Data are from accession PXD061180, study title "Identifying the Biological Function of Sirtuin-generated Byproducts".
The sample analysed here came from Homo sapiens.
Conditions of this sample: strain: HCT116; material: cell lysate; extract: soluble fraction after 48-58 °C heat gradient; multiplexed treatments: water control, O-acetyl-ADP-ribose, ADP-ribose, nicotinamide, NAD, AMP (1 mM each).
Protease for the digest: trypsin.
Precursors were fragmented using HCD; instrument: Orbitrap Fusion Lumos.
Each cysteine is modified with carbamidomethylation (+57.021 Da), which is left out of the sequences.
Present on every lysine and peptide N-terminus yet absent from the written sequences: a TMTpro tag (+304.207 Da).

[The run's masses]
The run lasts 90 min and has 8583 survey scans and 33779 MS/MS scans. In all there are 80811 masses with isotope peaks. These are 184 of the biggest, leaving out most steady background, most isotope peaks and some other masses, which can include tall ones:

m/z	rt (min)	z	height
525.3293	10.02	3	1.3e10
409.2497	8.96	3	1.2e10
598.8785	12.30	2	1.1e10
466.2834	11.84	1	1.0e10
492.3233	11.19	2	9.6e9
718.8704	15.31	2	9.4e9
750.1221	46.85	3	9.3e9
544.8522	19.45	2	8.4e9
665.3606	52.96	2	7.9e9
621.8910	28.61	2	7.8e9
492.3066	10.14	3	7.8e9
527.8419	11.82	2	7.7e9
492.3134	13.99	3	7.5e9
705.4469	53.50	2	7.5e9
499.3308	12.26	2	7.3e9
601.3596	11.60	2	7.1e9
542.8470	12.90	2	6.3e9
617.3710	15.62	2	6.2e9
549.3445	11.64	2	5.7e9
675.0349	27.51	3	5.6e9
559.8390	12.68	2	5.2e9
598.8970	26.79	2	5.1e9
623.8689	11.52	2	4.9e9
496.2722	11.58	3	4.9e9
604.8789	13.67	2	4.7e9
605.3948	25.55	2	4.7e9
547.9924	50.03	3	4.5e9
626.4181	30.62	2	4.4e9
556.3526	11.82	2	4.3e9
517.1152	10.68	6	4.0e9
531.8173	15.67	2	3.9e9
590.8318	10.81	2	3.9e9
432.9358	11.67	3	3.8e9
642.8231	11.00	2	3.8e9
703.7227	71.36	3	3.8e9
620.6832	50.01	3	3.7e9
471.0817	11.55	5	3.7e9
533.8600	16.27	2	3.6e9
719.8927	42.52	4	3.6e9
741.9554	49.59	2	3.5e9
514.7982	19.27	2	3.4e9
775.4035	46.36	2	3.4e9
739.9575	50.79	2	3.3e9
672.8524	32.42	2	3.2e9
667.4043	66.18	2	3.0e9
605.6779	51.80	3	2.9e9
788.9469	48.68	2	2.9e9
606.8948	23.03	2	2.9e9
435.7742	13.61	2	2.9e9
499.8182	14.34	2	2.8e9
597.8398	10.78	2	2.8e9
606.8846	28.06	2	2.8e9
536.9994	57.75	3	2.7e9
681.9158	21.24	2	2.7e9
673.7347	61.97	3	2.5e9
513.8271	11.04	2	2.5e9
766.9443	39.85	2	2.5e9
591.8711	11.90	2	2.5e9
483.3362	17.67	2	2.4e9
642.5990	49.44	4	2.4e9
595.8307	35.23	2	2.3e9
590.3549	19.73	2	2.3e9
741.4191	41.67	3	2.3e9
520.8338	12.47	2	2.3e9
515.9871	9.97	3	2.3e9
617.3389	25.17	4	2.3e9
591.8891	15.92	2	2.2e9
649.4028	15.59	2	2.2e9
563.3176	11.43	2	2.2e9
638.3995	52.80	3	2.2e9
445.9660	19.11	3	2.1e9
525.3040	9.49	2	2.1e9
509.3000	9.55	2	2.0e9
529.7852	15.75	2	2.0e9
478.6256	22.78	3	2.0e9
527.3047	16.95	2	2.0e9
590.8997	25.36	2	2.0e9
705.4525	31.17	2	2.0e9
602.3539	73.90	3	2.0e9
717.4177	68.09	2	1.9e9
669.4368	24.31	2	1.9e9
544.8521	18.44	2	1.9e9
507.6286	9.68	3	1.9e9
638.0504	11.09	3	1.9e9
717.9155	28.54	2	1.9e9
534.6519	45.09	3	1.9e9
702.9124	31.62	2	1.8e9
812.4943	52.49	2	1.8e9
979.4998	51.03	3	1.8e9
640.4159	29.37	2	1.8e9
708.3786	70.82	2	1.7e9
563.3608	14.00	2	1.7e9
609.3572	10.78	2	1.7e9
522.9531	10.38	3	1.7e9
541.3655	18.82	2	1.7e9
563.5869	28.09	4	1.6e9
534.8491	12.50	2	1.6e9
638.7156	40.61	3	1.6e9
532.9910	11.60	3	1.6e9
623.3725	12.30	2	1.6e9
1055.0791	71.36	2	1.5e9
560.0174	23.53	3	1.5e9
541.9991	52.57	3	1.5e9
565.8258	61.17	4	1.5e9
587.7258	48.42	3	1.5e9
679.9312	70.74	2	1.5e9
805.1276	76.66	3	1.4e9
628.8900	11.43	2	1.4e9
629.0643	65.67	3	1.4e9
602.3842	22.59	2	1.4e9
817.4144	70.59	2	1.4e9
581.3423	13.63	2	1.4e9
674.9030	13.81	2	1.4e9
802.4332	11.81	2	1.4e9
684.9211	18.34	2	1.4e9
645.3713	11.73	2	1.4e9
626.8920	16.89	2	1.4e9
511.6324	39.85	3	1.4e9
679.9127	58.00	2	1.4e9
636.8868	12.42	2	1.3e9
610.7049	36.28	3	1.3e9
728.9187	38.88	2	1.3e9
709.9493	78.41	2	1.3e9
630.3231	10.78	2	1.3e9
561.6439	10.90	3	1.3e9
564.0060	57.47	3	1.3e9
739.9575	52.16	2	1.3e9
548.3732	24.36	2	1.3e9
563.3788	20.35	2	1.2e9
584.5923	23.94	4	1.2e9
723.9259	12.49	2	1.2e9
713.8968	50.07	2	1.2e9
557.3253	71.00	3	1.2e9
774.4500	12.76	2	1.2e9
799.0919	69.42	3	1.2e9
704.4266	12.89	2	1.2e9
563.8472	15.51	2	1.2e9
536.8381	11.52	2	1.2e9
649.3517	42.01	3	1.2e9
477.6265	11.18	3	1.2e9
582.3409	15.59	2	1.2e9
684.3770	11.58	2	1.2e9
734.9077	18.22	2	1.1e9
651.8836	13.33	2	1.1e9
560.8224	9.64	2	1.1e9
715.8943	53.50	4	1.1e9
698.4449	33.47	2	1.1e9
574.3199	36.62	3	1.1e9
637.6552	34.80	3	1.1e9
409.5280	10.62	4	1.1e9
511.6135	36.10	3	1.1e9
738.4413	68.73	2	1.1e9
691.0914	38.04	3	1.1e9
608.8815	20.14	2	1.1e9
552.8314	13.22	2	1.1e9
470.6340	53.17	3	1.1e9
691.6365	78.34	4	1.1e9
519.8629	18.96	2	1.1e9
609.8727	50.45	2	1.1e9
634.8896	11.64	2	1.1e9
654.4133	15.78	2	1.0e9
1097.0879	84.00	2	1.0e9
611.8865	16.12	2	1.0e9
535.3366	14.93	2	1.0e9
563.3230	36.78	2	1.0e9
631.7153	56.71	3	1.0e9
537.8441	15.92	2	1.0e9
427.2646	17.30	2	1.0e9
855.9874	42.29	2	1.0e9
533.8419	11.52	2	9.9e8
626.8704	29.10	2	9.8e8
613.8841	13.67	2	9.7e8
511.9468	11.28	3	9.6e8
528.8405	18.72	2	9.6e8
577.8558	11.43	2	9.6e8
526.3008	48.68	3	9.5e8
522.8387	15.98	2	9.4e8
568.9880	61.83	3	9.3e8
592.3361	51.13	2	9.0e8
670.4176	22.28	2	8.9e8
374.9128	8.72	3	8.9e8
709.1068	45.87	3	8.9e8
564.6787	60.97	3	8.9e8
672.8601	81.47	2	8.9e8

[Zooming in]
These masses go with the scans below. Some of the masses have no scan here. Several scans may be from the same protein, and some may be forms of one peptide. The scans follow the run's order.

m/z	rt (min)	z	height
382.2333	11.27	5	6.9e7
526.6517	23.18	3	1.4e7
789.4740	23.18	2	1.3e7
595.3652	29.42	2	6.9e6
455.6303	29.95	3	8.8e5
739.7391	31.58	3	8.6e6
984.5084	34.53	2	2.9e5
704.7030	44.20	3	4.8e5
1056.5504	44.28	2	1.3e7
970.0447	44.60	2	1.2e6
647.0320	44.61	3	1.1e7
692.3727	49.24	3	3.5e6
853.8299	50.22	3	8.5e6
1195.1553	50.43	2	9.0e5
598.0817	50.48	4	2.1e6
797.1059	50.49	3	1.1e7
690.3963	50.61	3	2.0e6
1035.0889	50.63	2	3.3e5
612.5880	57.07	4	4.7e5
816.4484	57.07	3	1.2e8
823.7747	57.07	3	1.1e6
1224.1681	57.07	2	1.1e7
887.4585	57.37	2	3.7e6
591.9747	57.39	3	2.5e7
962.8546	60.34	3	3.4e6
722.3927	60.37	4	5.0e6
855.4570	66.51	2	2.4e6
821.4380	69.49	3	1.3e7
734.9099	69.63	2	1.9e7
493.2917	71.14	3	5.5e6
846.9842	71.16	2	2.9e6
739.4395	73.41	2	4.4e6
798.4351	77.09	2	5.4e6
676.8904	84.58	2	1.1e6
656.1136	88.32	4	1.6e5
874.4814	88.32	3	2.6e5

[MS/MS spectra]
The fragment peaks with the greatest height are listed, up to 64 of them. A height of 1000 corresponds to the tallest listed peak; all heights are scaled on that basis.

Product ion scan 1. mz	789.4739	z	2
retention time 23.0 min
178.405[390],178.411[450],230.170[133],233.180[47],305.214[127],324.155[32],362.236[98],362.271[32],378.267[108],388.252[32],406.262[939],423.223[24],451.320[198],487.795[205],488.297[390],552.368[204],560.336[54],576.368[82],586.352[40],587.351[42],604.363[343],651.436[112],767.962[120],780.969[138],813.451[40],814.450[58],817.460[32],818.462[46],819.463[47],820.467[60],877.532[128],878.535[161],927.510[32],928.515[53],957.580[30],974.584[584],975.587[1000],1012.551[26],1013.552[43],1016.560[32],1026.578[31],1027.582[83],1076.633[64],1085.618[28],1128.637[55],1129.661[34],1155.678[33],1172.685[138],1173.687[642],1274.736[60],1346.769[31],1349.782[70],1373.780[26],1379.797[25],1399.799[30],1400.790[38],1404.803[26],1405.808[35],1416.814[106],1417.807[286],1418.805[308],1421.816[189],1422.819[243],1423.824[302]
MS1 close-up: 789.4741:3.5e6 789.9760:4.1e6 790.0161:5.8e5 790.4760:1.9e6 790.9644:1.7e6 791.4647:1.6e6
Potential peptides:
1. TPTPPEVTK (99%)
Source protein: Spindle and kinetochore-associated protein 3 (SKA3, Q8IX90)
Fragment matches: 406.26 (b1) | 974.58 (y6) | 604.36 (b3) | 487.80 (y6^2) | 552.37 (y2) | 451.32 (y1) | 1172.69 (y8) | 877.53 (y5) | 305.21 (tag ion) | 651.44 (y3) | 378.27 (a1) | 576.37 (a3) | 586.35 (b3-H2O) | 927.51 (b6) | 324.16 (internal PPE) | 1026.58 (b7) | 423.22 (internal PPEV)

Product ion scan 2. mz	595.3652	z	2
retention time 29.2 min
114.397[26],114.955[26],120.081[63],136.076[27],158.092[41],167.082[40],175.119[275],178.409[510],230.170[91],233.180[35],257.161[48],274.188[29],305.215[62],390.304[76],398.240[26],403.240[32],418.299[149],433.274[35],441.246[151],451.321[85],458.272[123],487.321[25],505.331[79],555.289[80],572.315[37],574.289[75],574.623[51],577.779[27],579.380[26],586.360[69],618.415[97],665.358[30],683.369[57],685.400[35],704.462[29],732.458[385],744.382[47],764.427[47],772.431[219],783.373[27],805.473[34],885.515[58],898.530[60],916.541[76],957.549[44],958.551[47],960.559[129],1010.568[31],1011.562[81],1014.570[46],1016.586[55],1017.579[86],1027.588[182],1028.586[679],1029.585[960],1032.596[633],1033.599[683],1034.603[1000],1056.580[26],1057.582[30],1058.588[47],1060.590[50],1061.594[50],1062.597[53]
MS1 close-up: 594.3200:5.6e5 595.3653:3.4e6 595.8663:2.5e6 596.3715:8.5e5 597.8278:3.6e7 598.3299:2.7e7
Potential peptides:
1. ISLNPSVR (99%)
Source protein: Syntaxin-binding protein 4 (STXBP4, Q6ZWJ1)
Fragment matches: 732.46 (b4) | 175.12 (y1) | 772.43 (y7) | 441.25 (y4-NH3) | 418.30 (b1) | 458.27 (y4) | 618.42 (b3) | 555.29 (y5-NH3) | 505.33 (b2) | 916.54 (b6) | 390.30 (a1) | 586.36 (precursor-H2O^2) | 305.22 (tag ion) | 898.53 (b6-H2O) | 257.16 (y2-NH3) | 158.09 (y1-NH3) | 572.32 (y5) | 685.40 (y6) | 704.46 (a4) | 274.19 (y2) | 487.32 (b2-H2O)

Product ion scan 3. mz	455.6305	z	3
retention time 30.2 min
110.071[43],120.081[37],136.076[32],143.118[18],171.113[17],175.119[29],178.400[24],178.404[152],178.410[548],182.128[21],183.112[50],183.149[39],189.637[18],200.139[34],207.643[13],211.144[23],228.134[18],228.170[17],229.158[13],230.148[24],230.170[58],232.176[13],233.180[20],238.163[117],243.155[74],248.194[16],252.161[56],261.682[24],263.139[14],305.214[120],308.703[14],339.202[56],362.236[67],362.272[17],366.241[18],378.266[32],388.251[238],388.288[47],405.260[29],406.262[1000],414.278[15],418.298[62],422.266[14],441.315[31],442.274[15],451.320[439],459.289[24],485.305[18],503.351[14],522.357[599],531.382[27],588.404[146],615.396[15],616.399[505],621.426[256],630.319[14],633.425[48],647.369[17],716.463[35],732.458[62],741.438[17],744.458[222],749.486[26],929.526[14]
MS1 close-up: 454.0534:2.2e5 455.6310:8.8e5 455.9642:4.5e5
Potential peptides:
1. TPLQVAK (95%)
Source protein: 26S proteasome non-ATPase regulatory subunit 10 (PSMD10, O75832)
Fragment matches: 406.26 (b1) | 522.36 (y2) | 616.40 (b3) | 451.32 (y1) | 621.43 (y3) | 744.46 (b4) | 588.40 (a3) | 305.21 (tag ion) | 732.46 (y4-NH3) | 339.20 (internal PLQ) | 183.15 (internal PL-CO) | 716.46 (a4) | 200.14 (internal QV-CO) | 378.27 (a1) | 749.49 (y4) | 261.68 (y2^2) | 211.14 (internal PL) | 143.12 (internal VA-CO) | 228.13 (internal QV) | 485.31 (b2-H2O) | 171.11 (internal VA)

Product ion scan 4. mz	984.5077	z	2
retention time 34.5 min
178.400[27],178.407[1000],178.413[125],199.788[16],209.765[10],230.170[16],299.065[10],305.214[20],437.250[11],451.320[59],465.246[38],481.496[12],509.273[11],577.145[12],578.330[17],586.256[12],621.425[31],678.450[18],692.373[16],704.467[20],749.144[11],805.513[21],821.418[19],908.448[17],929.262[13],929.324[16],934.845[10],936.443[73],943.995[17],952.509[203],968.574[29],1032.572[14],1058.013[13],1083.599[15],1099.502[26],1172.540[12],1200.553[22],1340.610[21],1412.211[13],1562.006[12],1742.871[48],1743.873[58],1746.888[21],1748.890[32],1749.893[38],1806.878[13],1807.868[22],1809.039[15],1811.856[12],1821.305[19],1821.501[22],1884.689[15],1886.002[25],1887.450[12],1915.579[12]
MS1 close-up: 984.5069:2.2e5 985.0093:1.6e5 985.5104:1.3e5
Potential peptides:
1. CLNEDYTM[Oxidation]GLK (90%)
Source protein: Spindle and kinetochore-associated protein 3 (SKA3, Q8IX90)
Fragment matches: 952.51 (precursor-CH4SO^2) | 936.44 (b5) | 451.32 (y1) | 465.25 (b1) | 621.43 (y3) | 968.57 (y6-CH4SO) | 1099.50 (b6) | 1200.55 (b7) | 805.51 (y5-CH4SO) | 1340.61 (b9-CH4SO) | 305.21 (tag ion) | 704.47 (y4-CH4SO) | 821.42 (b4) | 578.33 (b2) | 908.45 (a5) | 692.37 (b3) | 1083.60 (y7-CH4SO) | 1032.57 (y6) | 437.25 (a1)

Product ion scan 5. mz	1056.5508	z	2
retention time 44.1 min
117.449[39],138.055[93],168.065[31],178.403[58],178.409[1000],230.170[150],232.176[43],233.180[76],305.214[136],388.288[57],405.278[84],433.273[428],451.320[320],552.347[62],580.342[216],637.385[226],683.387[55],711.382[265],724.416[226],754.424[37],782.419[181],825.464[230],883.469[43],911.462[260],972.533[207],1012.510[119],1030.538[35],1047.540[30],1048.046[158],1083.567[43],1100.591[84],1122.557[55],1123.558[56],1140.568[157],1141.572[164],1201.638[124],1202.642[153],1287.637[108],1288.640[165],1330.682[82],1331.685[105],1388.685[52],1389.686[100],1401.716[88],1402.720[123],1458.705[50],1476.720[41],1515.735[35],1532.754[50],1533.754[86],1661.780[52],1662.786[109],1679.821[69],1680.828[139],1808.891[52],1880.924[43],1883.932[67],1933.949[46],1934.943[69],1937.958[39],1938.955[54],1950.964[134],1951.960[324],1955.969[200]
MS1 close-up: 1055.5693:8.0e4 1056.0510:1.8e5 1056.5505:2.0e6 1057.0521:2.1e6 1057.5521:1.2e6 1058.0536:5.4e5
Potential peptides:
1. QFMAETQFTSGEK (99%)
Source protein: Caprin-1 (CAPRIN1, Q14444)
Fragment matches: 433.27 (b1) | 451.32 (y1) | 711.38 (b3) | 911.46 (b5) | 825.46 (y5) | 637.39 (y3) | 724.42 (y4) | 580.34 (b2) | 972.53 (y6) | 782.42 (b4) | 1288.64 (b8 M+1) | 1141.57 (b7 M+1) | 1048.05 (precursor-NH3^2) | 1140.57 (b7) | 1202.64 (y8 M+1) | 305.21 (tag ion) | 1201.64 (y8) | 1402.72 (y10 M+1) | 1012.51 (b6) | 1287.64 (b8) | 1331.69 (y9 M+1) | 1401.72 (y10) | 405.28 (a1) | 1100.59 (y7) | 1330.68 (y9) | 1679.82 (y12) | 552.35 (a2) | 1123.56 (b7-H2O M+1) | 683.39 (a3) | 1122.56 (b7-H2O) | 1388.69 (b9) | 1661.78 (b12) | 883.47 (a5) | 1083.57 (y7-NH3) | 754.42 (a4) | 1047.54 (precursor-H2O^2)

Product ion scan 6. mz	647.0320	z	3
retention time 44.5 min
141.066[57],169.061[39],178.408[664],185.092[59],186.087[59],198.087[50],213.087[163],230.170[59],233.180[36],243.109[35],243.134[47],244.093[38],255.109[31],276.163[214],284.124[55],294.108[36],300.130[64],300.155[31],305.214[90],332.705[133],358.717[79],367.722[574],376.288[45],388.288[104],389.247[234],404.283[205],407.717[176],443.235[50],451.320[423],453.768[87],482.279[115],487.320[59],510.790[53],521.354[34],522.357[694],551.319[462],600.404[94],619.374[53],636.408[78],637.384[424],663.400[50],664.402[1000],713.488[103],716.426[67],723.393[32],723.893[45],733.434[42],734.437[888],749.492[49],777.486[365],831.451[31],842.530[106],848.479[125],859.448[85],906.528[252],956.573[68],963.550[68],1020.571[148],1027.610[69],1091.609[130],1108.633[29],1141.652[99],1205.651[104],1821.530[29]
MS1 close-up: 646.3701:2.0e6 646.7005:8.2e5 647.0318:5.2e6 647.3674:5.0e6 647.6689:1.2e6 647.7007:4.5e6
Potential peptides:
1. VM[Oxidation]LLEGGANPDAK (99%)
Source protein: 26S proteasome non-ATPase regulatory subunit 10 (PSMD10, O75832)
Fragment matches: 664.40 (b3) | 734.44 (y4) | 522.36 (y2) | 367.72 (y4^2) | 551.32 (b2) | 637.38 (y3) | 451.32 (y1) | 777.49 (b4) | 906.53 (b5) | 404.28 (b1) | 213.09 (internal PD) | 1020.57 (b7) | 1091.61 (b8) | 848.48 (y5) | 842.53 (b5-CH4SO) | 1205.65 (b9) | 713.49 (b4-CH4SO) | 1141.65 (b9-CH4SO) | 600.40 (b3-CH4SO) | 305.21 (tag ion) | 358.72 (y4-H2O^2) | 636.41 (a3) | 1027.61 (b8-CH4SO) | 956.57 (b7-CH4SO) | 963.55 (b6) | 716.43 (y4-H2O) | 300.13 (internal GGAN) | 185.09 (internal PD-CO) | 186.09 (internal AN) | 487.32 (b2-CH4SO) | 284.12 (internal PDA) | 619.37 (y3-H2O) | 749.49 (a4) | 243.13 (internal LE) | 376.29 (a1) | 244.09 (internal EGG) | 243.11 (internal GAN) | 831.45 (y5-NH3) | 300.16 (internal LEG)

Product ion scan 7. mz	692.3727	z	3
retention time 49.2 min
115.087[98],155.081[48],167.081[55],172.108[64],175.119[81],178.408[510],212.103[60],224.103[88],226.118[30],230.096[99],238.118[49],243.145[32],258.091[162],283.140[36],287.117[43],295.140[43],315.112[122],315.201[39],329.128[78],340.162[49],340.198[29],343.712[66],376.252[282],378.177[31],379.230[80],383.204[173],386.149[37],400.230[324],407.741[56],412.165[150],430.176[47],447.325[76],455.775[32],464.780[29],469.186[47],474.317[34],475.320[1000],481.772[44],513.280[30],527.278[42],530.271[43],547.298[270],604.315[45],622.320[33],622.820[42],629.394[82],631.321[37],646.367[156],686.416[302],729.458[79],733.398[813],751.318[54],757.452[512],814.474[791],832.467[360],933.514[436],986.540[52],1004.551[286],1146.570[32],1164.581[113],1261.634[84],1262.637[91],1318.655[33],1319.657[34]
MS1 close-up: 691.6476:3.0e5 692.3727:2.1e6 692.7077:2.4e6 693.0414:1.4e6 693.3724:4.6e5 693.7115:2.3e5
Potential peptides:
1. AVPGGAGPCATVSVFPGAR (99%)
Source protein: Histone-arginine methyltransferase CARM1 (CARM1, Q86X55)
Fragment matches: 475.32 (b2) | 733.40 (y7) | 814.47 (b7) | 757.45 (b6) | 933.51 (y9) | 832.47 (y8) | 400.23 (y4) | 686.42 (b5) | 1004.55 (y10) | 376.25 (b1) | 547.30 (y5) | 383.20 (y4-NH3) | 258.09 (internal PC) | 646.37 (y6) | 315.11 (internal GPC) | 1164.58 (y11) | 230.10 (internal PC-CO) | 1262.64 (y12 M+1) | 1261.63 (y12) | 629.39 (b4) | 175.12 (y1) | 729.46 (a6) | 329.13 (internal PCA) | 447.33 (a2) | 212.10 (internal PGG) | 986.54 (y10-H2O) | 340.16 (internal PGGAG) | 155.08 (internal PG) | 430.18 (internal PCAT) | 530.27 (y5-NH3) | 622.82 (y12-H2O^2 M+1) | 631.32 (y12^2) | 386.15 (internal AGPC) | 283.14 (internal PGGA) | 1319.66 (y13 M+1) | 1318.66 (y13) | 622.32 (y12-H2O^2) | 1146.57 (y11-H2O) | 226.12 (internal AGP)

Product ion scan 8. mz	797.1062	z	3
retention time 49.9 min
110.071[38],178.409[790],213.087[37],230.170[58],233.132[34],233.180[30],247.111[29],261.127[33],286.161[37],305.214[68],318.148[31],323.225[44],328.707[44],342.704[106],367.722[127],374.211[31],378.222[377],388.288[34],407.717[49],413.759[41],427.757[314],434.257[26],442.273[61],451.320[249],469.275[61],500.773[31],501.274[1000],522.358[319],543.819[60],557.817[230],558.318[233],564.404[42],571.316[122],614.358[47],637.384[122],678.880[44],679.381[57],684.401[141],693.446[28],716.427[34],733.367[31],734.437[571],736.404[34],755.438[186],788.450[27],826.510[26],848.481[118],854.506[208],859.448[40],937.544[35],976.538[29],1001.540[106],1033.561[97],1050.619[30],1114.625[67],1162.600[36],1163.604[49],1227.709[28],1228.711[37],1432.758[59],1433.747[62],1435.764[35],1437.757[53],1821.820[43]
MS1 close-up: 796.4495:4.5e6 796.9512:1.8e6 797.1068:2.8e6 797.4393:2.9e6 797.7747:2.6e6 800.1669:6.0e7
Against scan 6, the neutral mass is about 450.22 Da heavier. Shared peaks include scan 6's y1, y2, y3, y4, y4^2 and y5. Moved by the same mass: that scan's b1 to 854.51 (b5 here), b2 to 1001.54 (b6 here), b3 to 1114.63 (b7 here), b4 to 1227.71 (b8 here).
Potential peptides:
1. HEIAVM[Oxidation]LLEGGANPDAK (99%)
Source protein: 26S proteasome non-ATPase regulatory subunit 10 (PSMD10, O75832)
Fragment matches: 501.27 (b6^2) | 734.44 (y4) | 378.22 (b4^2) | 522.36 (y2) | 427.76 (b5^2) | 451.32 (y1) | 558.32 (b7^2 M+1) | 557.82 (b7^2) | 854.51 (b5) | 755.44 (b4) | 684.40 (b3) | 367.72 (y4^2) | 637.38 (y3) | 571.32 (b2) | 848.48 (y5) | 342.70 (b3^2) | 1001.54 (b6) | 1033.56 (y8) | 305.21 (tag ion) | 1114.63 (b7) | 442.27 (b1) | 679.38 (b9^2 M+1) | 1163.60 (y9 M+1) | 614.36 (b8^2) | 678.88 (b9^2) | 110.07 (imm(H)) | 1228.71 (b8 M+1) | 286.16 (b2^2) | 213.09 (internal PD) | 1162.60 (y9) | 937.54 (b6-CH4SO) | 233.13 (internal M[Oxidation]L-CO) | 716.43 (y4-H2O) | 261.13 (internal M[Oxidation]L) | 318.15 (internal AVM[Oxidation]) | 374.21 (internal M[Oxidation]LL) | 976.54 (y7) | 247.11 (internal VM[Oxidation]) | 1227.71 (b8) | 826.51 (a5)

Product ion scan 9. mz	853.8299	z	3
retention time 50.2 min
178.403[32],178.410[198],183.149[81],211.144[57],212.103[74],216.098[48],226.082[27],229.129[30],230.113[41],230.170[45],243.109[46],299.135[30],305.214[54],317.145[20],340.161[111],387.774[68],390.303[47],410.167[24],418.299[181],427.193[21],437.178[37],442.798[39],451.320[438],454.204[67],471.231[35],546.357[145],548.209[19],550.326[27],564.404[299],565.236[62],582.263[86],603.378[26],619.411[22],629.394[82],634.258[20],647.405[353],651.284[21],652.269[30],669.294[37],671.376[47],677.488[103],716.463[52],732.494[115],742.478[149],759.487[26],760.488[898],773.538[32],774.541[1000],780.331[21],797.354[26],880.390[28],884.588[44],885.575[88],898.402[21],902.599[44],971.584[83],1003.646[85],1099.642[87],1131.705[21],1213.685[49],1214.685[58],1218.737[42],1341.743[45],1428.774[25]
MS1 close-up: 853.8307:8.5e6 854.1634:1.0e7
Potential peptides:
1. IQTLPNQNQSQTQPLLK (99%)
Source protein: Cell division cycle and apoptosis regulator protein 1 (CCAR1, Q8IX12)
Fragment matches: 774.54 (y4) | 760.49 (b4) | 451.32 (y1) | 647.41 (b3) | 564.40 (y2) | 418.30 (b1) | 742.48 (b4-H2O) | 546.36 (b2) | 732.49 (a4) | 340.16 (internal PNQ) | 677.49 (y3) | 885.58 (y5-NH3) | 1099.64 (b7) | 582.26 (internal PNQNQ) | 1003.65 (y6) | 971.58 (b6) | 629.39 (b3-H2O) | 183.15 (internal LP-CO) | 212.10 (internal PN) | 387.77 (y4^2) | 454.20 (internal PNQN) | 1214.69 (b8 M+1) | 211.14 (internal LP) | 305.21 (tag ion) | 1213.69 (b8) | 216.10 (internal QS) | 390.30 (a1) | 243.11 (internal NQ) | 1341.74 (b9) | 902.60 (y5) | 1218.74 (y8) | 230.11 (internal QT) | 669.29 (internal PNQNQS) | 299.14 (internal SQT-H2O) | 1428.77 (b10) | 619.41 (a3) | 1131.71 (y7) | 317.15 (internal SQT)

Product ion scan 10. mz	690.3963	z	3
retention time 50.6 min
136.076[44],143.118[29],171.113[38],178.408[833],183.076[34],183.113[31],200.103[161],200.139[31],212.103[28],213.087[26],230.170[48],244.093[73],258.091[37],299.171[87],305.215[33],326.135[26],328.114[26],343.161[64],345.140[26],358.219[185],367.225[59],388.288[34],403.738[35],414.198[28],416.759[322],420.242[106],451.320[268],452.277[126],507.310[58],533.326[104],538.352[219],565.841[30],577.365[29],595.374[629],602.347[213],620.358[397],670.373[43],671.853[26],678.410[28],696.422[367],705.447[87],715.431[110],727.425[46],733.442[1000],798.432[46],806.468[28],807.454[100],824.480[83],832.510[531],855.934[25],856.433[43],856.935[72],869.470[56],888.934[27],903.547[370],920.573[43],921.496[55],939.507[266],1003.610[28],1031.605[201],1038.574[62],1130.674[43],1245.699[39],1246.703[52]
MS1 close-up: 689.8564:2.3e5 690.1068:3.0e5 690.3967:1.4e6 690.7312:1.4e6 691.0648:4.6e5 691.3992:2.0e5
Potential peptides:
1. DISIVAQVDQTGSK (99%)
Source protein: Histone-arginine methyltransferase CARM1 (CARM1, Q86X55)
Fragment matches: 733.44 (b4) | 595.37 (y3) | 832.51 (b5) | 620.36 (b3) | 903.55 (b6) | 696.42 (y4) | 451.32 (y1) | 939.51 (y6) | 538.35 (y2) | 602.35 (b3-H2O) | 1031.61 (b7) | 200.10 (internal AQ) | 715.43 (b4-H2O) | 420.24 (b1) | 533.33 (b2) | 807.45 (y5-NH3) | 299.17 (internal VAQ) | 705.45 (a4) | 824.48 (y5) | 244.09 (internal DQ) | 343.16 (internal QVD) | 1038.57 (y7) | 921.50 (y6-H2O) | 1246.70 (b9 M+1) | 1130.67 (b8) | 1245.70 (b9) | 171.11 (internal VA) | 403.74 (y5-H2O^2) | 305.22 (tag ion) | 577.37 (y3-H2O) | 143.12 (internal VA-CO) | 414.20 (internal AQVD) | 1003.61 (a7) | 806.47 (y5-H2O) | 678.41 (y4-H2O) | 345.14 (internal DQT)

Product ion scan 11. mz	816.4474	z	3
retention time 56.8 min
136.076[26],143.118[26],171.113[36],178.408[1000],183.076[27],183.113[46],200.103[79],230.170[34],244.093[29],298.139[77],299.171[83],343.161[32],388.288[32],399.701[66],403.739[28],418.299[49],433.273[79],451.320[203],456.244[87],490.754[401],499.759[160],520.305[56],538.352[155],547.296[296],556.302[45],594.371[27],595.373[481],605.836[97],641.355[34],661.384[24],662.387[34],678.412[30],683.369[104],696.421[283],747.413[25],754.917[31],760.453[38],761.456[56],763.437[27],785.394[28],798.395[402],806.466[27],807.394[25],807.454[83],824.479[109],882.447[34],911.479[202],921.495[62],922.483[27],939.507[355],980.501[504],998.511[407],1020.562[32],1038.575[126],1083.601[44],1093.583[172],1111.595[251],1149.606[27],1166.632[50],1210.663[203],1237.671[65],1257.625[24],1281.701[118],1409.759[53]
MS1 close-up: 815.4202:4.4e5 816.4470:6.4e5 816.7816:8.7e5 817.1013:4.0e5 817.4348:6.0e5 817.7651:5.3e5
Relative to scan 10, this peptide measures about 378.15 Da heavier. The peaks in common include scan 10's y1, y2, y3, y4, y5, y6 and y7. Moved by the same mass: scan 10's b1 to 798.40 (b4 here), b2 to 911.48 (b5 here), b3 to 998.51 (b6 here), b4 to 1111.60 (b7 here), b5 to 1210.66 (b8 here).
Potential peptides:
1. QSYDISIVAQVDQTGSK (99%)
Source protein: Histone-arginine methyltransferase CARM1 (CARM1, Q86X55)
Fragment matches: 980.50 (b6-H2O) | 595.37 (y3) | 998.51 (b6) | 798.40 (b4) | 939.51 (y6) | 696.42 (y4) | 1111.60 (b7) | 451.32 (y1) | 1210.66 (b8) | 911.48 (b5) | 1093.58 (b7-H2O) | 538.35 (y2) | 1038.58 (y7) | 1281.70 (b9) | 824.48 (y5) | 683.37 (b3) | 299.17 (internal VAQ) | 807.45 (y5-NH3) | 200.10 (internal AQ) | 433.27 (b1) | 1237.67 (y9) | 921.50 (y6-H2O) | 520.31 (b2) | 1409.76 (b10) | 1166.63 (y8) | 1083.60 (a7) | 171.11 (internal VA) | 343.16 (internal QVD) | 1020.56 (y7-H2O) | 678.41 (y4-H2O) | 244.09 (internal DQ) | 403.74 (y5-H2O^2) | 1149.61 (y8-NH3) | 922.48 (y6-NH3) | 806.47 (y5-H2O) | 136.08 (imm(Y)) | 143.12 (internal VA-CO)

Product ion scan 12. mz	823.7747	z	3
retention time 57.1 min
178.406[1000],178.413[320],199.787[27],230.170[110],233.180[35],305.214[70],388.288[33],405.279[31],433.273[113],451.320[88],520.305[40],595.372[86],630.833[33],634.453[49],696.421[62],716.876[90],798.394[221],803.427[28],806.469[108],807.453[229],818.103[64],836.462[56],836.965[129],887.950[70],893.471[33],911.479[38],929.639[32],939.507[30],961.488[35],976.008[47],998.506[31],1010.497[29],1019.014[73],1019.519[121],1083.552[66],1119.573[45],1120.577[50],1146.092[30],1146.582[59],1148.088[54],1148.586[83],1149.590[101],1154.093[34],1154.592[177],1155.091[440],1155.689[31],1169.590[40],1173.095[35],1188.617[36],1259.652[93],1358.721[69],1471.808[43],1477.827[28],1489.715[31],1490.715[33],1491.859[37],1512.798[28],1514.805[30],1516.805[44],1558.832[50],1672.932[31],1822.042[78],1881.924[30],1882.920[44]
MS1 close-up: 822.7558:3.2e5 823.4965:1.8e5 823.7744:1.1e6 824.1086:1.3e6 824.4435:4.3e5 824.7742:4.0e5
Against scan 11, this peptide measures about 21.98 Da heavier. The peaks in common include scan 11's b1, b2, b4, b5, b6, y1, y3 and y4. Moved by the same mass: scan 11's y6 to 961.49, y8 to 1188.62, y9 to 1259.65.
Potential peptides:
1. QSYDISIVAQVDQTGSK and a sodium ion in place of a proton (+21.982 Da), position not fixed by the fragments (90%)
Source protein: Histone-arginine methyltransferase CARM1 (CARM1, Q86X55)
Fragment matches: 807.45 (y5-NH3) | 798.39 (b4) | 433.27 (b1) | 806.47 (y5-H2O) | 1259.65 (y9) | 451.32 (y1) | 595.37 (y3) | 305.21 (tag ion) | 1358.72 (y10) | 818.10 (precursor-NH3^3) | 696.42 (y4) | 836.46 (y13^2) | 1558.83 (y12) | 1471.81 (y11) | 520.31 (b2) | 911.48 (b5) | 1188.62 (y8) | 961.49 (y6) | 893.47 (b5-H2O) | 998.51 (b6) | 405.28 (a1)

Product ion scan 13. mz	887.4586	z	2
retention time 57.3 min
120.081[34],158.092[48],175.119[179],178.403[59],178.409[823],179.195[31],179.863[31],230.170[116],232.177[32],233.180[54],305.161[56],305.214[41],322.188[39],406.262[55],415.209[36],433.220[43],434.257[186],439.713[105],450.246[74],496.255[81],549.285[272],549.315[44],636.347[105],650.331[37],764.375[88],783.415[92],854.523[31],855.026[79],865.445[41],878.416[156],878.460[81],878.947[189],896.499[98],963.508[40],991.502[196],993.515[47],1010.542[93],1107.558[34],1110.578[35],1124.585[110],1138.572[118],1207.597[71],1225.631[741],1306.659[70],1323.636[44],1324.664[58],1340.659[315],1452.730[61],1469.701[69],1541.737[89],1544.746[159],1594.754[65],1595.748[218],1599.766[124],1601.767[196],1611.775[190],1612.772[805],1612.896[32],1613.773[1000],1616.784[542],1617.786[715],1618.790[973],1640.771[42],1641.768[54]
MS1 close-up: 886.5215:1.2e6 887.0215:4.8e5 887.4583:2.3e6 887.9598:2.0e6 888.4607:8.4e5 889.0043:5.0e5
Potential peptides:
1. EDTNNLFSVQFR (99%)
Source protein: Presequence protease, mitochondrial (PITRM1, Q5JRX3)
Fragment matches: 1225.63 (y10) | 1340.66 (y11) | 549.29 (b2) | 991.50 (b6) | 878.95 (precursor-NH3^2) | 434.26 (b1) | 175.12 (y1) | 878.42 (b5) | 1138.57 (b7) | 1124.59 (y9) | 636.35 (y5) | 896.50 (y7) | 1010.54 (y8) | 783.42 (y6) | 764.38 (b4) | 878.46 (precursor-H2O^2) | 450.25 (y3) | 1207.60 (b8-H2O) | 1306.66 (b9-H2O) | 1452.73 (b10) | 1324.66 (b9) | 305.16 (y2-NH3) | 406.26 (a1) | 158.09 (y1-NH3) | 993.52 (y8-NH3) | 549.32 (y4) | 1323.64 (y11-NH3) | 433.22 (y3-NH3) | 305.21 (tag ion) | 963.51 (a6) | 322.19 (y2) | 650.33 (b3) | 1110.58 (a7) | 120.08 (imm(F)) | 1107.56 (y9-NH3)

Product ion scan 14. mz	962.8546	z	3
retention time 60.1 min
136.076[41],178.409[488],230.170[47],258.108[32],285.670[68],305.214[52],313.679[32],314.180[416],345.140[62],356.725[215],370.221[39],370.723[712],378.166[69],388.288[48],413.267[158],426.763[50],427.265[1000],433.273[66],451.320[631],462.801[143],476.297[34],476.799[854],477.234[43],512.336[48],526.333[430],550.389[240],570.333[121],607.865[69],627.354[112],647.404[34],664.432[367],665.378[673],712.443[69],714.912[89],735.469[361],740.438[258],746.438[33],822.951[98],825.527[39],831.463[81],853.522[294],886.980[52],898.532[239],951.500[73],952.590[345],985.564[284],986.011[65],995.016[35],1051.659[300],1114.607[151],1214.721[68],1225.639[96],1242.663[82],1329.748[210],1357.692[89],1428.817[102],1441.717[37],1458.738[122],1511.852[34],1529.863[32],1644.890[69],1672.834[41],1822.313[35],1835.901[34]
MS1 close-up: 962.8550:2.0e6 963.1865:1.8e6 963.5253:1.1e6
Potential peptides:
1. GAHGIIVVYDVTDQESYANVK (99%)
Source protein: Ras-related protein Rab-1B (RAB1B, Q9H0U4)
Fragment matches: 427.27 (b6^2) | 476.80 (b7^2) | 370.72 (b5^2) | 665.38 (b10^2) | 451.32 (y1) | 526.33 (b8^2) | 314.18 (b4^2) | 664.43 (y3) | 735.47 (y4) | 952.59 (b7) | 1051.66 (b8) | 853.52 (b6) | 985.56 (y6) | 740.44 (b5) | 550.39 (y2) | 898.53 (y5) | 1329.75 (b10) | 1114.61 (y7) | 1458.74 (y10) | 570.33 (b3) | 627.35 (b4) | 1428.82 (b11) | 822.95 (b13^2) | 1225.64 (y8-NH3) | 1357.69 (y9) | 714.91 (b11^2) | 1242.66 (y8) | 951.50 (b15^2) | 607.87 (b9^2) | 1644.89 (b13) | 378.17 (internal VYD) | 712.44 (a5) | 1214.72 (b9) | 285.67 (b3^2) | 433.27 (b2) | 986.01 (b16-H2O^2) | 345.14 (internal TDQ) | 305.21 (tag ion) | 886.98 (b14^2) | 477.23 (internal VVYD) | 1672.83 (y12) | 136.08 (imm(Y)) | 825.53 (a6) | 1441.72 (y10-NH3) | 995.02 (b16^2) | 647.40 (y3-NH3) | 1511.85 (b12-H2O) | 1835.90 (y13) | 258.11 (internal QE) | 1529.86 (b12)

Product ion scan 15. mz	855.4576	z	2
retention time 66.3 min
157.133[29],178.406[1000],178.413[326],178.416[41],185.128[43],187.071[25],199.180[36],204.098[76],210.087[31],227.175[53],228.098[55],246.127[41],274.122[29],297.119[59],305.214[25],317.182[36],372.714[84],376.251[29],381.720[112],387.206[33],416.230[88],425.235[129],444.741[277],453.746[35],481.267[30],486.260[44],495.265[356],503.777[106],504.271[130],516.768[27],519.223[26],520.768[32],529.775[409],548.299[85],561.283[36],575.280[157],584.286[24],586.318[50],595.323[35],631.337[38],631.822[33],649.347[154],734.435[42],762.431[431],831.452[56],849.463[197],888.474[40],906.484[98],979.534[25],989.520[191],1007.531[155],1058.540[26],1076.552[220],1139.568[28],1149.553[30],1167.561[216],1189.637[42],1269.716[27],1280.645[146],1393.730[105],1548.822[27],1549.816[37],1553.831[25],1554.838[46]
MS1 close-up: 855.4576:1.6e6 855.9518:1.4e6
Potential peptides:
1. AGDTLSGTCLLIAN (99%)
Source protein: Histone-arginine methyltransferase CARM1 (CARM1, Q86X55)
Fragment matches: 762.43 (b5) | 1167.56 (b9) | 849.46 (b6) | 989.52 (b8-H2O) | 1007.53 (b8) | 649.35 (b4) | 1280.65 (b10) | 1393.73 (b11) | 906.48 (b7) | 548.30 (b3) | 204.10 (y2) | 831.45 (b6-H2O) | 734.44 (a5) | 888.47 (b7-H2O) | 631.34 (b4-H2O) | 317.18 (y3) | 387.21 (internal CLL) | 1149.55 (b9-H2O) | 376.25 (b1) | 1139.57 (a9) | 979.53 (a8) | 187.07 (y2-NH3) | 305.21 (tag ion)

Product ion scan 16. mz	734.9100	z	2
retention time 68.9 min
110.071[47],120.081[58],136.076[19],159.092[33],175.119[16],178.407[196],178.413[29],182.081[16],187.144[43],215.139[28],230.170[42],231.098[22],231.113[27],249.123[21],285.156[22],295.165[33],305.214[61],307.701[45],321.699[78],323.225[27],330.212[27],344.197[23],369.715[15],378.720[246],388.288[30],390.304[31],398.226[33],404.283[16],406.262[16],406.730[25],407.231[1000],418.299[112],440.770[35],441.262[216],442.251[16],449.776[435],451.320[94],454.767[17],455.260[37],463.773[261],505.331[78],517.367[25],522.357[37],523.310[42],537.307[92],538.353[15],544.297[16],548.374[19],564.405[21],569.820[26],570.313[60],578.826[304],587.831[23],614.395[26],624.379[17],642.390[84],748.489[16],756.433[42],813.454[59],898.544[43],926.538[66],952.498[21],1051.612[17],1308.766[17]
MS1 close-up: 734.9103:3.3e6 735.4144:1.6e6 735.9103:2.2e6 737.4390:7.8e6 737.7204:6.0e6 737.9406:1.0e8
Potential peptides:
1. LSHNGIFTLY (99%)
Source protein: Presequence protease, mitochondrial (PITRM1, Q5JRX3)
Fragment matches: 407.23 (b5^2) | 578.83 (b8-H2O^2) | 463.77 (b6^2) | 418.30 (b1) | 537.31 (b7^2) | 642.39 (b3) | 505.33 (b2) | 926.54 (b6) | 305.21 (tag ion) | 813.45 (b5) | 120.08 (imm(F)) | 110.07 (imm(H)) | 187.14 (internal TL-CO) | 898.54 (a6) | 756.43 (b4) | 455.26 (b6-NH3^2) | 398.23 (b5-H2O^2) | 295.17 (y2) | 390.30 (a1) | 215.14 (internal TL) | 231.11 (internal FT-H2O) | 614.40 (a3) | 587.83 (b8^2) | 285.16 (internal NGI) | 249.12 (internal FT) | 136.08 (imm(Y)) | 454.77 (b6-H2O^2) | 624.38 (b3-H2O) | 182.08 (y1)

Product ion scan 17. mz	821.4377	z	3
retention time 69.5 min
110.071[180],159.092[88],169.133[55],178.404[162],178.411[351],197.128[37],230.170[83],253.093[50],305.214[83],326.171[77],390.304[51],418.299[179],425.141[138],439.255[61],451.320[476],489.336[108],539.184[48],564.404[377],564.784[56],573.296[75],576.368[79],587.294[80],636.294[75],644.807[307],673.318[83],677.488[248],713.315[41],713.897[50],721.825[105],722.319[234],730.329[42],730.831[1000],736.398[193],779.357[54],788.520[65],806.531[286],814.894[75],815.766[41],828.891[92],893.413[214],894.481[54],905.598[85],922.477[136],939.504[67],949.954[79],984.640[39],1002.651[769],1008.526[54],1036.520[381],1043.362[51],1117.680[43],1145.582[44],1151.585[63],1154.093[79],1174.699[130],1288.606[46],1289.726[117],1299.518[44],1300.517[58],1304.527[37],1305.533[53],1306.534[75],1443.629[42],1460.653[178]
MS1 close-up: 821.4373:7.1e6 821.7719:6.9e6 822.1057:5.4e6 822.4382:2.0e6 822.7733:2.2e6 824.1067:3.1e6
Potential peptides:
1. IASCWNHDGDPVELLK (99%)
Source protein: Presequence protease, mitochondrial (PITRM1, Q5JRX3)
Fragment matches: 730.83 (b10^2) | 1002.65 (y6) | 451.32 (y1) | 1036.52 (b6) | 564.40 (y2) | 644.81 (b8^2) | 806.53 (y4) | 677.49 (y3) | 722.32 (b10-NH3^2) | 893.41 (b13^2) | 736.40 (b4) | 110.07 (imm(H)) | 418.30 (b1) | 1460.65 (b10) | 425.14 (internal HDGD) | 922.48 (b5) | 1174.70 (y8) | 1289.73 (y9) | 489.34 (b2) | 721.83 (b10-H2O^2) | 828.89 (b12^2) | 159.09 (imm(W)) | 905.60 (y5) | 305.21 (tag ion) | 673.32 (b9^2) | 587.29 (b7^2) | 576.37 (b3) | 949.95 (b14^2) | 326.17 (internal PVE) | 636.29 (b8-NH3^2) | 788.52 (y4-H2O) | 439.26 (internal PVEL) | 169.13 (internal PV-CO) | 894.48 (a5) | 779.36 (b11^2) | 1008.53 (a6) | 390.30 (a1) | 713.90 (y10^2) | 253.09 (internal HD) | 1288.61 (b8) | 1117.68 (y7) | 1443.63 (b10-NH3) | 815.77 (precursor-NH3^3) | 984.64 (y6-H2O) | 197.13 (internal PV)

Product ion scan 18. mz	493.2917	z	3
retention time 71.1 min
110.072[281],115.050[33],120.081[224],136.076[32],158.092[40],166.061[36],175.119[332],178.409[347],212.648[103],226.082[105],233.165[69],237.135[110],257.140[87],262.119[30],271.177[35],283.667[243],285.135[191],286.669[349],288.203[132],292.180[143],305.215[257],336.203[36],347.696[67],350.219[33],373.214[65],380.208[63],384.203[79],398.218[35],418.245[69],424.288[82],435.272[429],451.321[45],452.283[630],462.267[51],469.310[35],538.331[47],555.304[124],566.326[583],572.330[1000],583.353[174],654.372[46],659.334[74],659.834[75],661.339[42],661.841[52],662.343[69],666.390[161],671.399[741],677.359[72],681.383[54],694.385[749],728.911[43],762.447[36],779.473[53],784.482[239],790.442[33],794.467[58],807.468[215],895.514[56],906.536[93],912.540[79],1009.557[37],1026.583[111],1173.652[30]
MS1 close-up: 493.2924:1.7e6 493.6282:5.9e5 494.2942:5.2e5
Potential peptides:
1. FNQLVHFLR (99%)
Source protein: ATP-dependent RNA helicase DDX55 (DDX55, Q8NHQ9)
Fragment matches: 572.33 (y4) | 694.39 (b3) | 671.40 (y5) | 452.28 (b1) | 566.33 (b2) | 435.27 (y3) | 286.67 (y4^2) | 175.12 (y1) | 110.07 (imm(H)) | 305.22 (tag ion) | 784.48 (y6) | 120.08 (imm(F)) | 807.47 (b4) | 285.14 (internal HF) | 666.39 (a3) | 288.20 (y2) | 555.30 (y4-NH3) | 1026.58 (y8) | 237.14 (internal VH) | 906.54 (b5) | 257.14 (internal HF-CO) | 424.29 (a1) | 912.54 (y7) | 384.20 (internal VHF) | 677.36 (b3-NH3) | 418.25 (y3-NH3) | 895.51 (y7-NH3) | 779.47 (a4) | 538.33 (a2) | 654.37 (y5-NH3) | 158.09 (y1-NH3) | 1009.56 (y8-NH3) | 336.20 (y5^2) | 271.18 (y2-NH3) | 398.22 (internal HFL) | 790.44 (b4-NH3) | 350.22 (internal LVH)

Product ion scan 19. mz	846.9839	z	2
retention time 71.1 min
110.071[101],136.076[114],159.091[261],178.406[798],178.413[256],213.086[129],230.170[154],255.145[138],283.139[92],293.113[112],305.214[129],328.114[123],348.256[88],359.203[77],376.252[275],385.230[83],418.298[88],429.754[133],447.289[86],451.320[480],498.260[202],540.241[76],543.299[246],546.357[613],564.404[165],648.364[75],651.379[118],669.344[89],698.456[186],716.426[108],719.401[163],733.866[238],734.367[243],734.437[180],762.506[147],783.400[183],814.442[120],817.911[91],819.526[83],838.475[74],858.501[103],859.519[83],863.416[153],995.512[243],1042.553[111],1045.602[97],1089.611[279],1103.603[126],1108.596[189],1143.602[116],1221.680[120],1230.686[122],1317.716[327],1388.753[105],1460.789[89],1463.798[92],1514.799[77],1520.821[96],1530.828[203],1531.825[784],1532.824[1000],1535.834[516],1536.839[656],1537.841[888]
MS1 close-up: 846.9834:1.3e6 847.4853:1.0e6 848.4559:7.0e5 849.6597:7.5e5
Potential peptides:
1. ASGQAFELILSPR (99%)
Source protein: Stathmin (STMN1, P16949)
Fragment matches: 1317.72 (y12) | 376.25 (b1) | 995.51 (b7) | 1108.60 (b8) | 698.46 (y6) | 719.40 (b5) | 255.15 (y2-NH3) | 305.21 (tag ion) | 1230.69 (y11) | 1221.68 (b9) | 1045.60 (y9) | 348.26 (a1) | 359.20 (y3) | 648.36 (b4) | 838.48 (precursor-NH3^2)

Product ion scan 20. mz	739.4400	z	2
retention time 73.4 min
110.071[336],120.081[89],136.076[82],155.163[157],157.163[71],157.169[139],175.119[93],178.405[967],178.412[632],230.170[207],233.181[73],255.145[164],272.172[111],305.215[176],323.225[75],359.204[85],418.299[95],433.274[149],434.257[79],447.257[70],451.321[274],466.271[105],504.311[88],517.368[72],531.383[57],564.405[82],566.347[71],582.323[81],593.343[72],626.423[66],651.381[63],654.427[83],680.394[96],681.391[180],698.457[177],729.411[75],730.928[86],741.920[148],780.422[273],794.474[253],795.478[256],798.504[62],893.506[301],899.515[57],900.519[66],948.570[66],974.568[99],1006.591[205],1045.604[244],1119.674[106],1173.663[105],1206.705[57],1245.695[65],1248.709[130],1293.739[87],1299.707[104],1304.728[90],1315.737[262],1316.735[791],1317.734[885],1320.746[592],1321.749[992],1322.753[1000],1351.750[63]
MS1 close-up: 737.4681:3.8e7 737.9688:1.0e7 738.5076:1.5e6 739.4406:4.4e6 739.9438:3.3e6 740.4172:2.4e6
Against scan 19, the neutral mass is about 215.09 Da lighter. Shared peaks include scan 19's y3, y6 and y9. Moved by the same mass: that scan's b4 to 433.27 (b1 here), b5 to 504.31 (b2 here), b7 to 780.42 (b4 here), b8 to 893.51 (b5 here), b9 to 1006.59 (b6 here).
Potential peptides:
1. QAFELILSPR (99%)
Source protein: Stathmin (STMN1, P16949)
Fragment matches: 893.51 (b5) | 780.42 (b4) | 1045.60 (y9) | 1006.59 (b6) | 698.46 (y6) | 305.22 (tag ion) | 255.15 (y2-NH3) | 433.27 (b1) | 272.17 (y2) | 1119.67 (b7) | 974.57 (y8) | 175.12 (y1) | 120.08 (imm(F)) | 504.31 (b2) | 730.93 (precursor-NH3^2) | 359.20 (y3) | 651.38 (b3) | 1206.71 (b8)

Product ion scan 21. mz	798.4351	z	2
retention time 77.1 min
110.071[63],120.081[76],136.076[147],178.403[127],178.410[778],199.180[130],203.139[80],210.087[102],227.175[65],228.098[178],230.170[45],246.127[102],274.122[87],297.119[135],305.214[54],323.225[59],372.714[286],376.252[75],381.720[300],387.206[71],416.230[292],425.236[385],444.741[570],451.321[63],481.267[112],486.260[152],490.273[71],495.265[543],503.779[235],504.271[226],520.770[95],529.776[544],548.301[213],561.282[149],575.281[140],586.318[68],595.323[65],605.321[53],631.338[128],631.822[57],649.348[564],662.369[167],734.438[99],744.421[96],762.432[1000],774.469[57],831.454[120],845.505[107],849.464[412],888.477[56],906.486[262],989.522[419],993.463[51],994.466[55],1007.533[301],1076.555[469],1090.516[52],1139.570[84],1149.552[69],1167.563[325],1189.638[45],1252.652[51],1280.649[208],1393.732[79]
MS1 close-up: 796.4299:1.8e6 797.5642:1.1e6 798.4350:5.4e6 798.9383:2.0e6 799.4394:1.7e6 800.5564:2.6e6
Relative to scan 15, the neutral mass is about 114.04 Da lighter. Shared peaks include scan 15's b4, b5, b6, b7, b8, b9, b10 and b11. Shifted by that mass: that scan's y3 to 203.14 (y2 here).
Potential peptides:
1. AGDTLSGTCLLIA (99%)
Source protein: Histone-arginine methyltransferase CARM1 (CARM1, Q86X55)
Fragment matches: 762.43 (b5) | 649.35 (b4) | 989.52 (b8-H2O) | 849.46 (b6) | 1167.56 (b9) | 1007.53 (b8) | 906.49 (b7) | 548.30 (b3) | 1280.65 (b10) | 631.34 (b4-H2O) | 831.45 (b6-H2O) | 734.44 (a5) | 744.42 (b5-H2O) | 1139.57 (a9) | 203.14 (y2) | 1393.73 (b11) | 376.25 (b1) | 387.21 (internal CLL) | 1149.55 (b9-H2O) | 888.48 (b7-H2O) | 305.21 (tag ion) | 1252.65 (a10)

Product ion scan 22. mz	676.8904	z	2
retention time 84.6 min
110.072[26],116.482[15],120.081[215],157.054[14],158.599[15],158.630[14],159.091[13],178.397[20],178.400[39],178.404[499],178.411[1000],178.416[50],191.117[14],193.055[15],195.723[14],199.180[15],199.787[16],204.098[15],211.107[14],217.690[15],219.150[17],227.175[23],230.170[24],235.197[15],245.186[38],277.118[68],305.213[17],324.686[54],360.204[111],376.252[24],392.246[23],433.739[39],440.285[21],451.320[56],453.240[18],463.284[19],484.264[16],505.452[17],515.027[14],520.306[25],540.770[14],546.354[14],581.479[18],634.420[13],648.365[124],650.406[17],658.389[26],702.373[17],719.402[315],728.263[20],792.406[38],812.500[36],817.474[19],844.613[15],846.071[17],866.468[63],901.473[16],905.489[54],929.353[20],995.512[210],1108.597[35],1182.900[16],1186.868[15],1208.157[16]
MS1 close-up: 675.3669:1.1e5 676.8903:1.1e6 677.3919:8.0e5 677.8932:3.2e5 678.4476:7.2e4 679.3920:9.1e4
Against scan 19, the neutral mass is about 340.19 Da lighter. The peaks in common include that scan's b1, b4, b5, b7 and b8.
Potential peptides:
1. ASGQAFELIL (99%)
Source protein: Stathmin (STMN1, P16949) (or a close relative)
Fragment matches: 719.40 (b5) | 120.08 (imm(F)) | 995.51 (b7) | 648.37 (b4) | 866.47 (b6) | 245.19 (y2) | 1108.60 (b8) | 520.31 (b3) | 376.25 (b1) | 227.18 (y2-H2O) | 463.28 (b2) | 702.37 (b5-NH3) | 305.21 (tag ion)

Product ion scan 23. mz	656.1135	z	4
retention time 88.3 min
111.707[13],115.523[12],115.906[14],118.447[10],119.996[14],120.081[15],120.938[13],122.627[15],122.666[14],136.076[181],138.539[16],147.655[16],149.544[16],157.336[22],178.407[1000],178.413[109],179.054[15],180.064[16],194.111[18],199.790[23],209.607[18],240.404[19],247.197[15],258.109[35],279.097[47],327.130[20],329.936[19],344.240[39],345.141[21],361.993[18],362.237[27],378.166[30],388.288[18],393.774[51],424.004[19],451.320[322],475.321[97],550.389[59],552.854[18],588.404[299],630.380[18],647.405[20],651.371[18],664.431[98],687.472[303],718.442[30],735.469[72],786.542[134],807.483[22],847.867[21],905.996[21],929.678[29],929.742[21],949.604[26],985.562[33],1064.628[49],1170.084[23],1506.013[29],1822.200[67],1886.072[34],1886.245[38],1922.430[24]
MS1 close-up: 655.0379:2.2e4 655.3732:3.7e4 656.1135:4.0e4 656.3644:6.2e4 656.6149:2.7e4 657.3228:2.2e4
Against scan 14, this peptide measures about 265.12 Da lighter. Recurring here: scan 14's y1, y2, y3, y4 and y6. Shifted by that mass: that scan's b4 to 362.24 (b1 here), b5 to 475.32 (b2 here), b6 to 588.40 (b3 here), b7 to 687.47 (b4 here), b8 to 786.54 (b5 here).
Potential peptides:
1. GIIVVYDVTDQESYANVK (99%)
Source protein: Ras-related protein Rab-1B (RAB1B, Q9H0U4)
Fragment matches: 451.32 (y1) | 687.47 (b4) | 588.40 (b3) | 136.08 (imm(Y)) | 786.54 (b5) | 664.43 (y3) | 475.32 (b2) | 735.47 (y4) | 550.39 (y2) | 1064.63 (b7) | 279.10 (internal YD) | 258.11 (internal QE) | 985.56 (y6) | 718.44 (y4-NH3) | 378.17 (internal VYD) | 362.24 (b1) | 949.60 (b6) | 345.14 (internal TDQ) | 647.41 (y3-NH3) | 327.13 (internal TDQ-H2O)

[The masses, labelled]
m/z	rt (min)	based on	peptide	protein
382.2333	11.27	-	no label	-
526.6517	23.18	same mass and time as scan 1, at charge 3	TPTPPEVTK	SKA3
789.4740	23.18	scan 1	TPTPPEVTK	SKA3
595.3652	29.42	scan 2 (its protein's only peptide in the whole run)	ISLNPSVR	STXBP4 (rests on one peptide)
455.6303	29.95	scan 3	TPLQVAK	PSMD10
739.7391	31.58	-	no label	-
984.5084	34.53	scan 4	CLNEDYTM[Oxidation]GLK	SKA3
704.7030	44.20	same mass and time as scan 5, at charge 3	QFMAETQFTSGEK	CAPRIN1
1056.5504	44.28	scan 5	QFMAETQFTSGEK	CAPRIN1
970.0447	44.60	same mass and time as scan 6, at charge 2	VM[Oxidation]LLEGGANPDAK	PSMD10
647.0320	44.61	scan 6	VM[Oxidation]LLEGGANPDAK	PSMD10
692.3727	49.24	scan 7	AVPGGAGPCATVSVFPGAR	CARM1
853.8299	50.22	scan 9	IQTLPNQNQSQTQPLLK	CCAR1
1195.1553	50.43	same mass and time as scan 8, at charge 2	HEIAVM[Oxidation]LLEGGANPDAK	PSMD10
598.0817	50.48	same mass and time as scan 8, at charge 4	HEIAVM[Oxidation]LLEGGANPDAK	PSMD10
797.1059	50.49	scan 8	HEIAVM[Oxidation]LLEGGANPDAK	PSMD10
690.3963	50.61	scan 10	DISIVAQVDQTGSK	CARM1
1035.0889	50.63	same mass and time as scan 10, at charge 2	DISIVAQVDQTGSK	CARM1
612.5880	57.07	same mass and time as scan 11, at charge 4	QSYDISIVAQVDQTGSK	CARM1
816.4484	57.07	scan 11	QSYDISIVAQVDQTGSK	CARM1
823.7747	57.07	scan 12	QSYDISIVAQVDQTGSK + a sodium ion in place of a proton (+21.982 Da) (site open)	CARM1
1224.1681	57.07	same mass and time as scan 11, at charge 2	QSYDISIVAQVDQTGSK	CARM1
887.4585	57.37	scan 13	EDTNNLFSVQFR	PITRM1
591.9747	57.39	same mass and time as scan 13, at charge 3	EDTNNLFSVQFR	PITRM1
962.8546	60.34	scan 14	GAHGIIVVYDVTDQESYANVK	RAB1B
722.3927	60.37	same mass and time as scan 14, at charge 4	GAHGIIVVYDVTDQESYANVK	RAB1B
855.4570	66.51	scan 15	AGDTLSGTCLLIAN	CARM1
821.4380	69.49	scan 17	IASCWNHDGDPVELLK	PITRM1
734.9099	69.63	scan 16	LSHNGIFTLY	PITRM1
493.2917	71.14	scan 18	FNQLVHFLR	DDX55
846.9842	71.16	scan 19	ASGQAFELILSPR	STMN1
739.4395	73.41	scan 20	QAFELILSPR	STMN1
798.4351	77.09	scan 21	AGDTLSGTCLLIA	CARM1
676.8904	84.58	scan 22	ASGQAFELIL	STMN1 (or a close relative)
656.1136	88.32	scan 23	GIIVVYDVTDQESYANVK	RAB1B
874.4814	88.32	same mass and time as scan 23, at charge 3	GIIVVYDVTDQESYANVK	RAB1B

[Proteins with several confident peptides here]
- Scans 1 and 4: 2 peptides of Spindle and kinetochore-associated protein 3 (SKA3, Q8IX90). These scans cover residues 231-241 and 358-366 of its 412 residues.
- Scans 3, 6 and 8: 3 peptides of 26S proteasome non-ATPase regulatory subunit 10 (PSMD10, O75832). These scans cover residues 119-135 and 207-213 of its 226 residues.
- Scans 7, 10, 11, 12, 15 and 21: 5 peptides of Histone-arginine methyltransferase CARM1 (CARM1, Q86X55). These scans cover residues 18-36, 430-443 and 446-462 of its 608 residues.
- Scans 13, 16 and 17: 3 peptides of Presequence protease, mitochondrial (PITRM1, Q5JRX3). These scans cover residues 82-93, 451-466 and 912-921 of its 1037 residues.
- Scans 14 and 23: 2 peptides of Ras-related protein Rab-1B (RAB1B, Q9H0U4). These scans cover residues 80-100 of its 201 residues.
- Scans 19, 20 and 22: 3 peptides of Stathmin (STMN1, P16949). These scans cover residues 15-27 of its 149 residues. 1 of the peptides could also come from a close relative.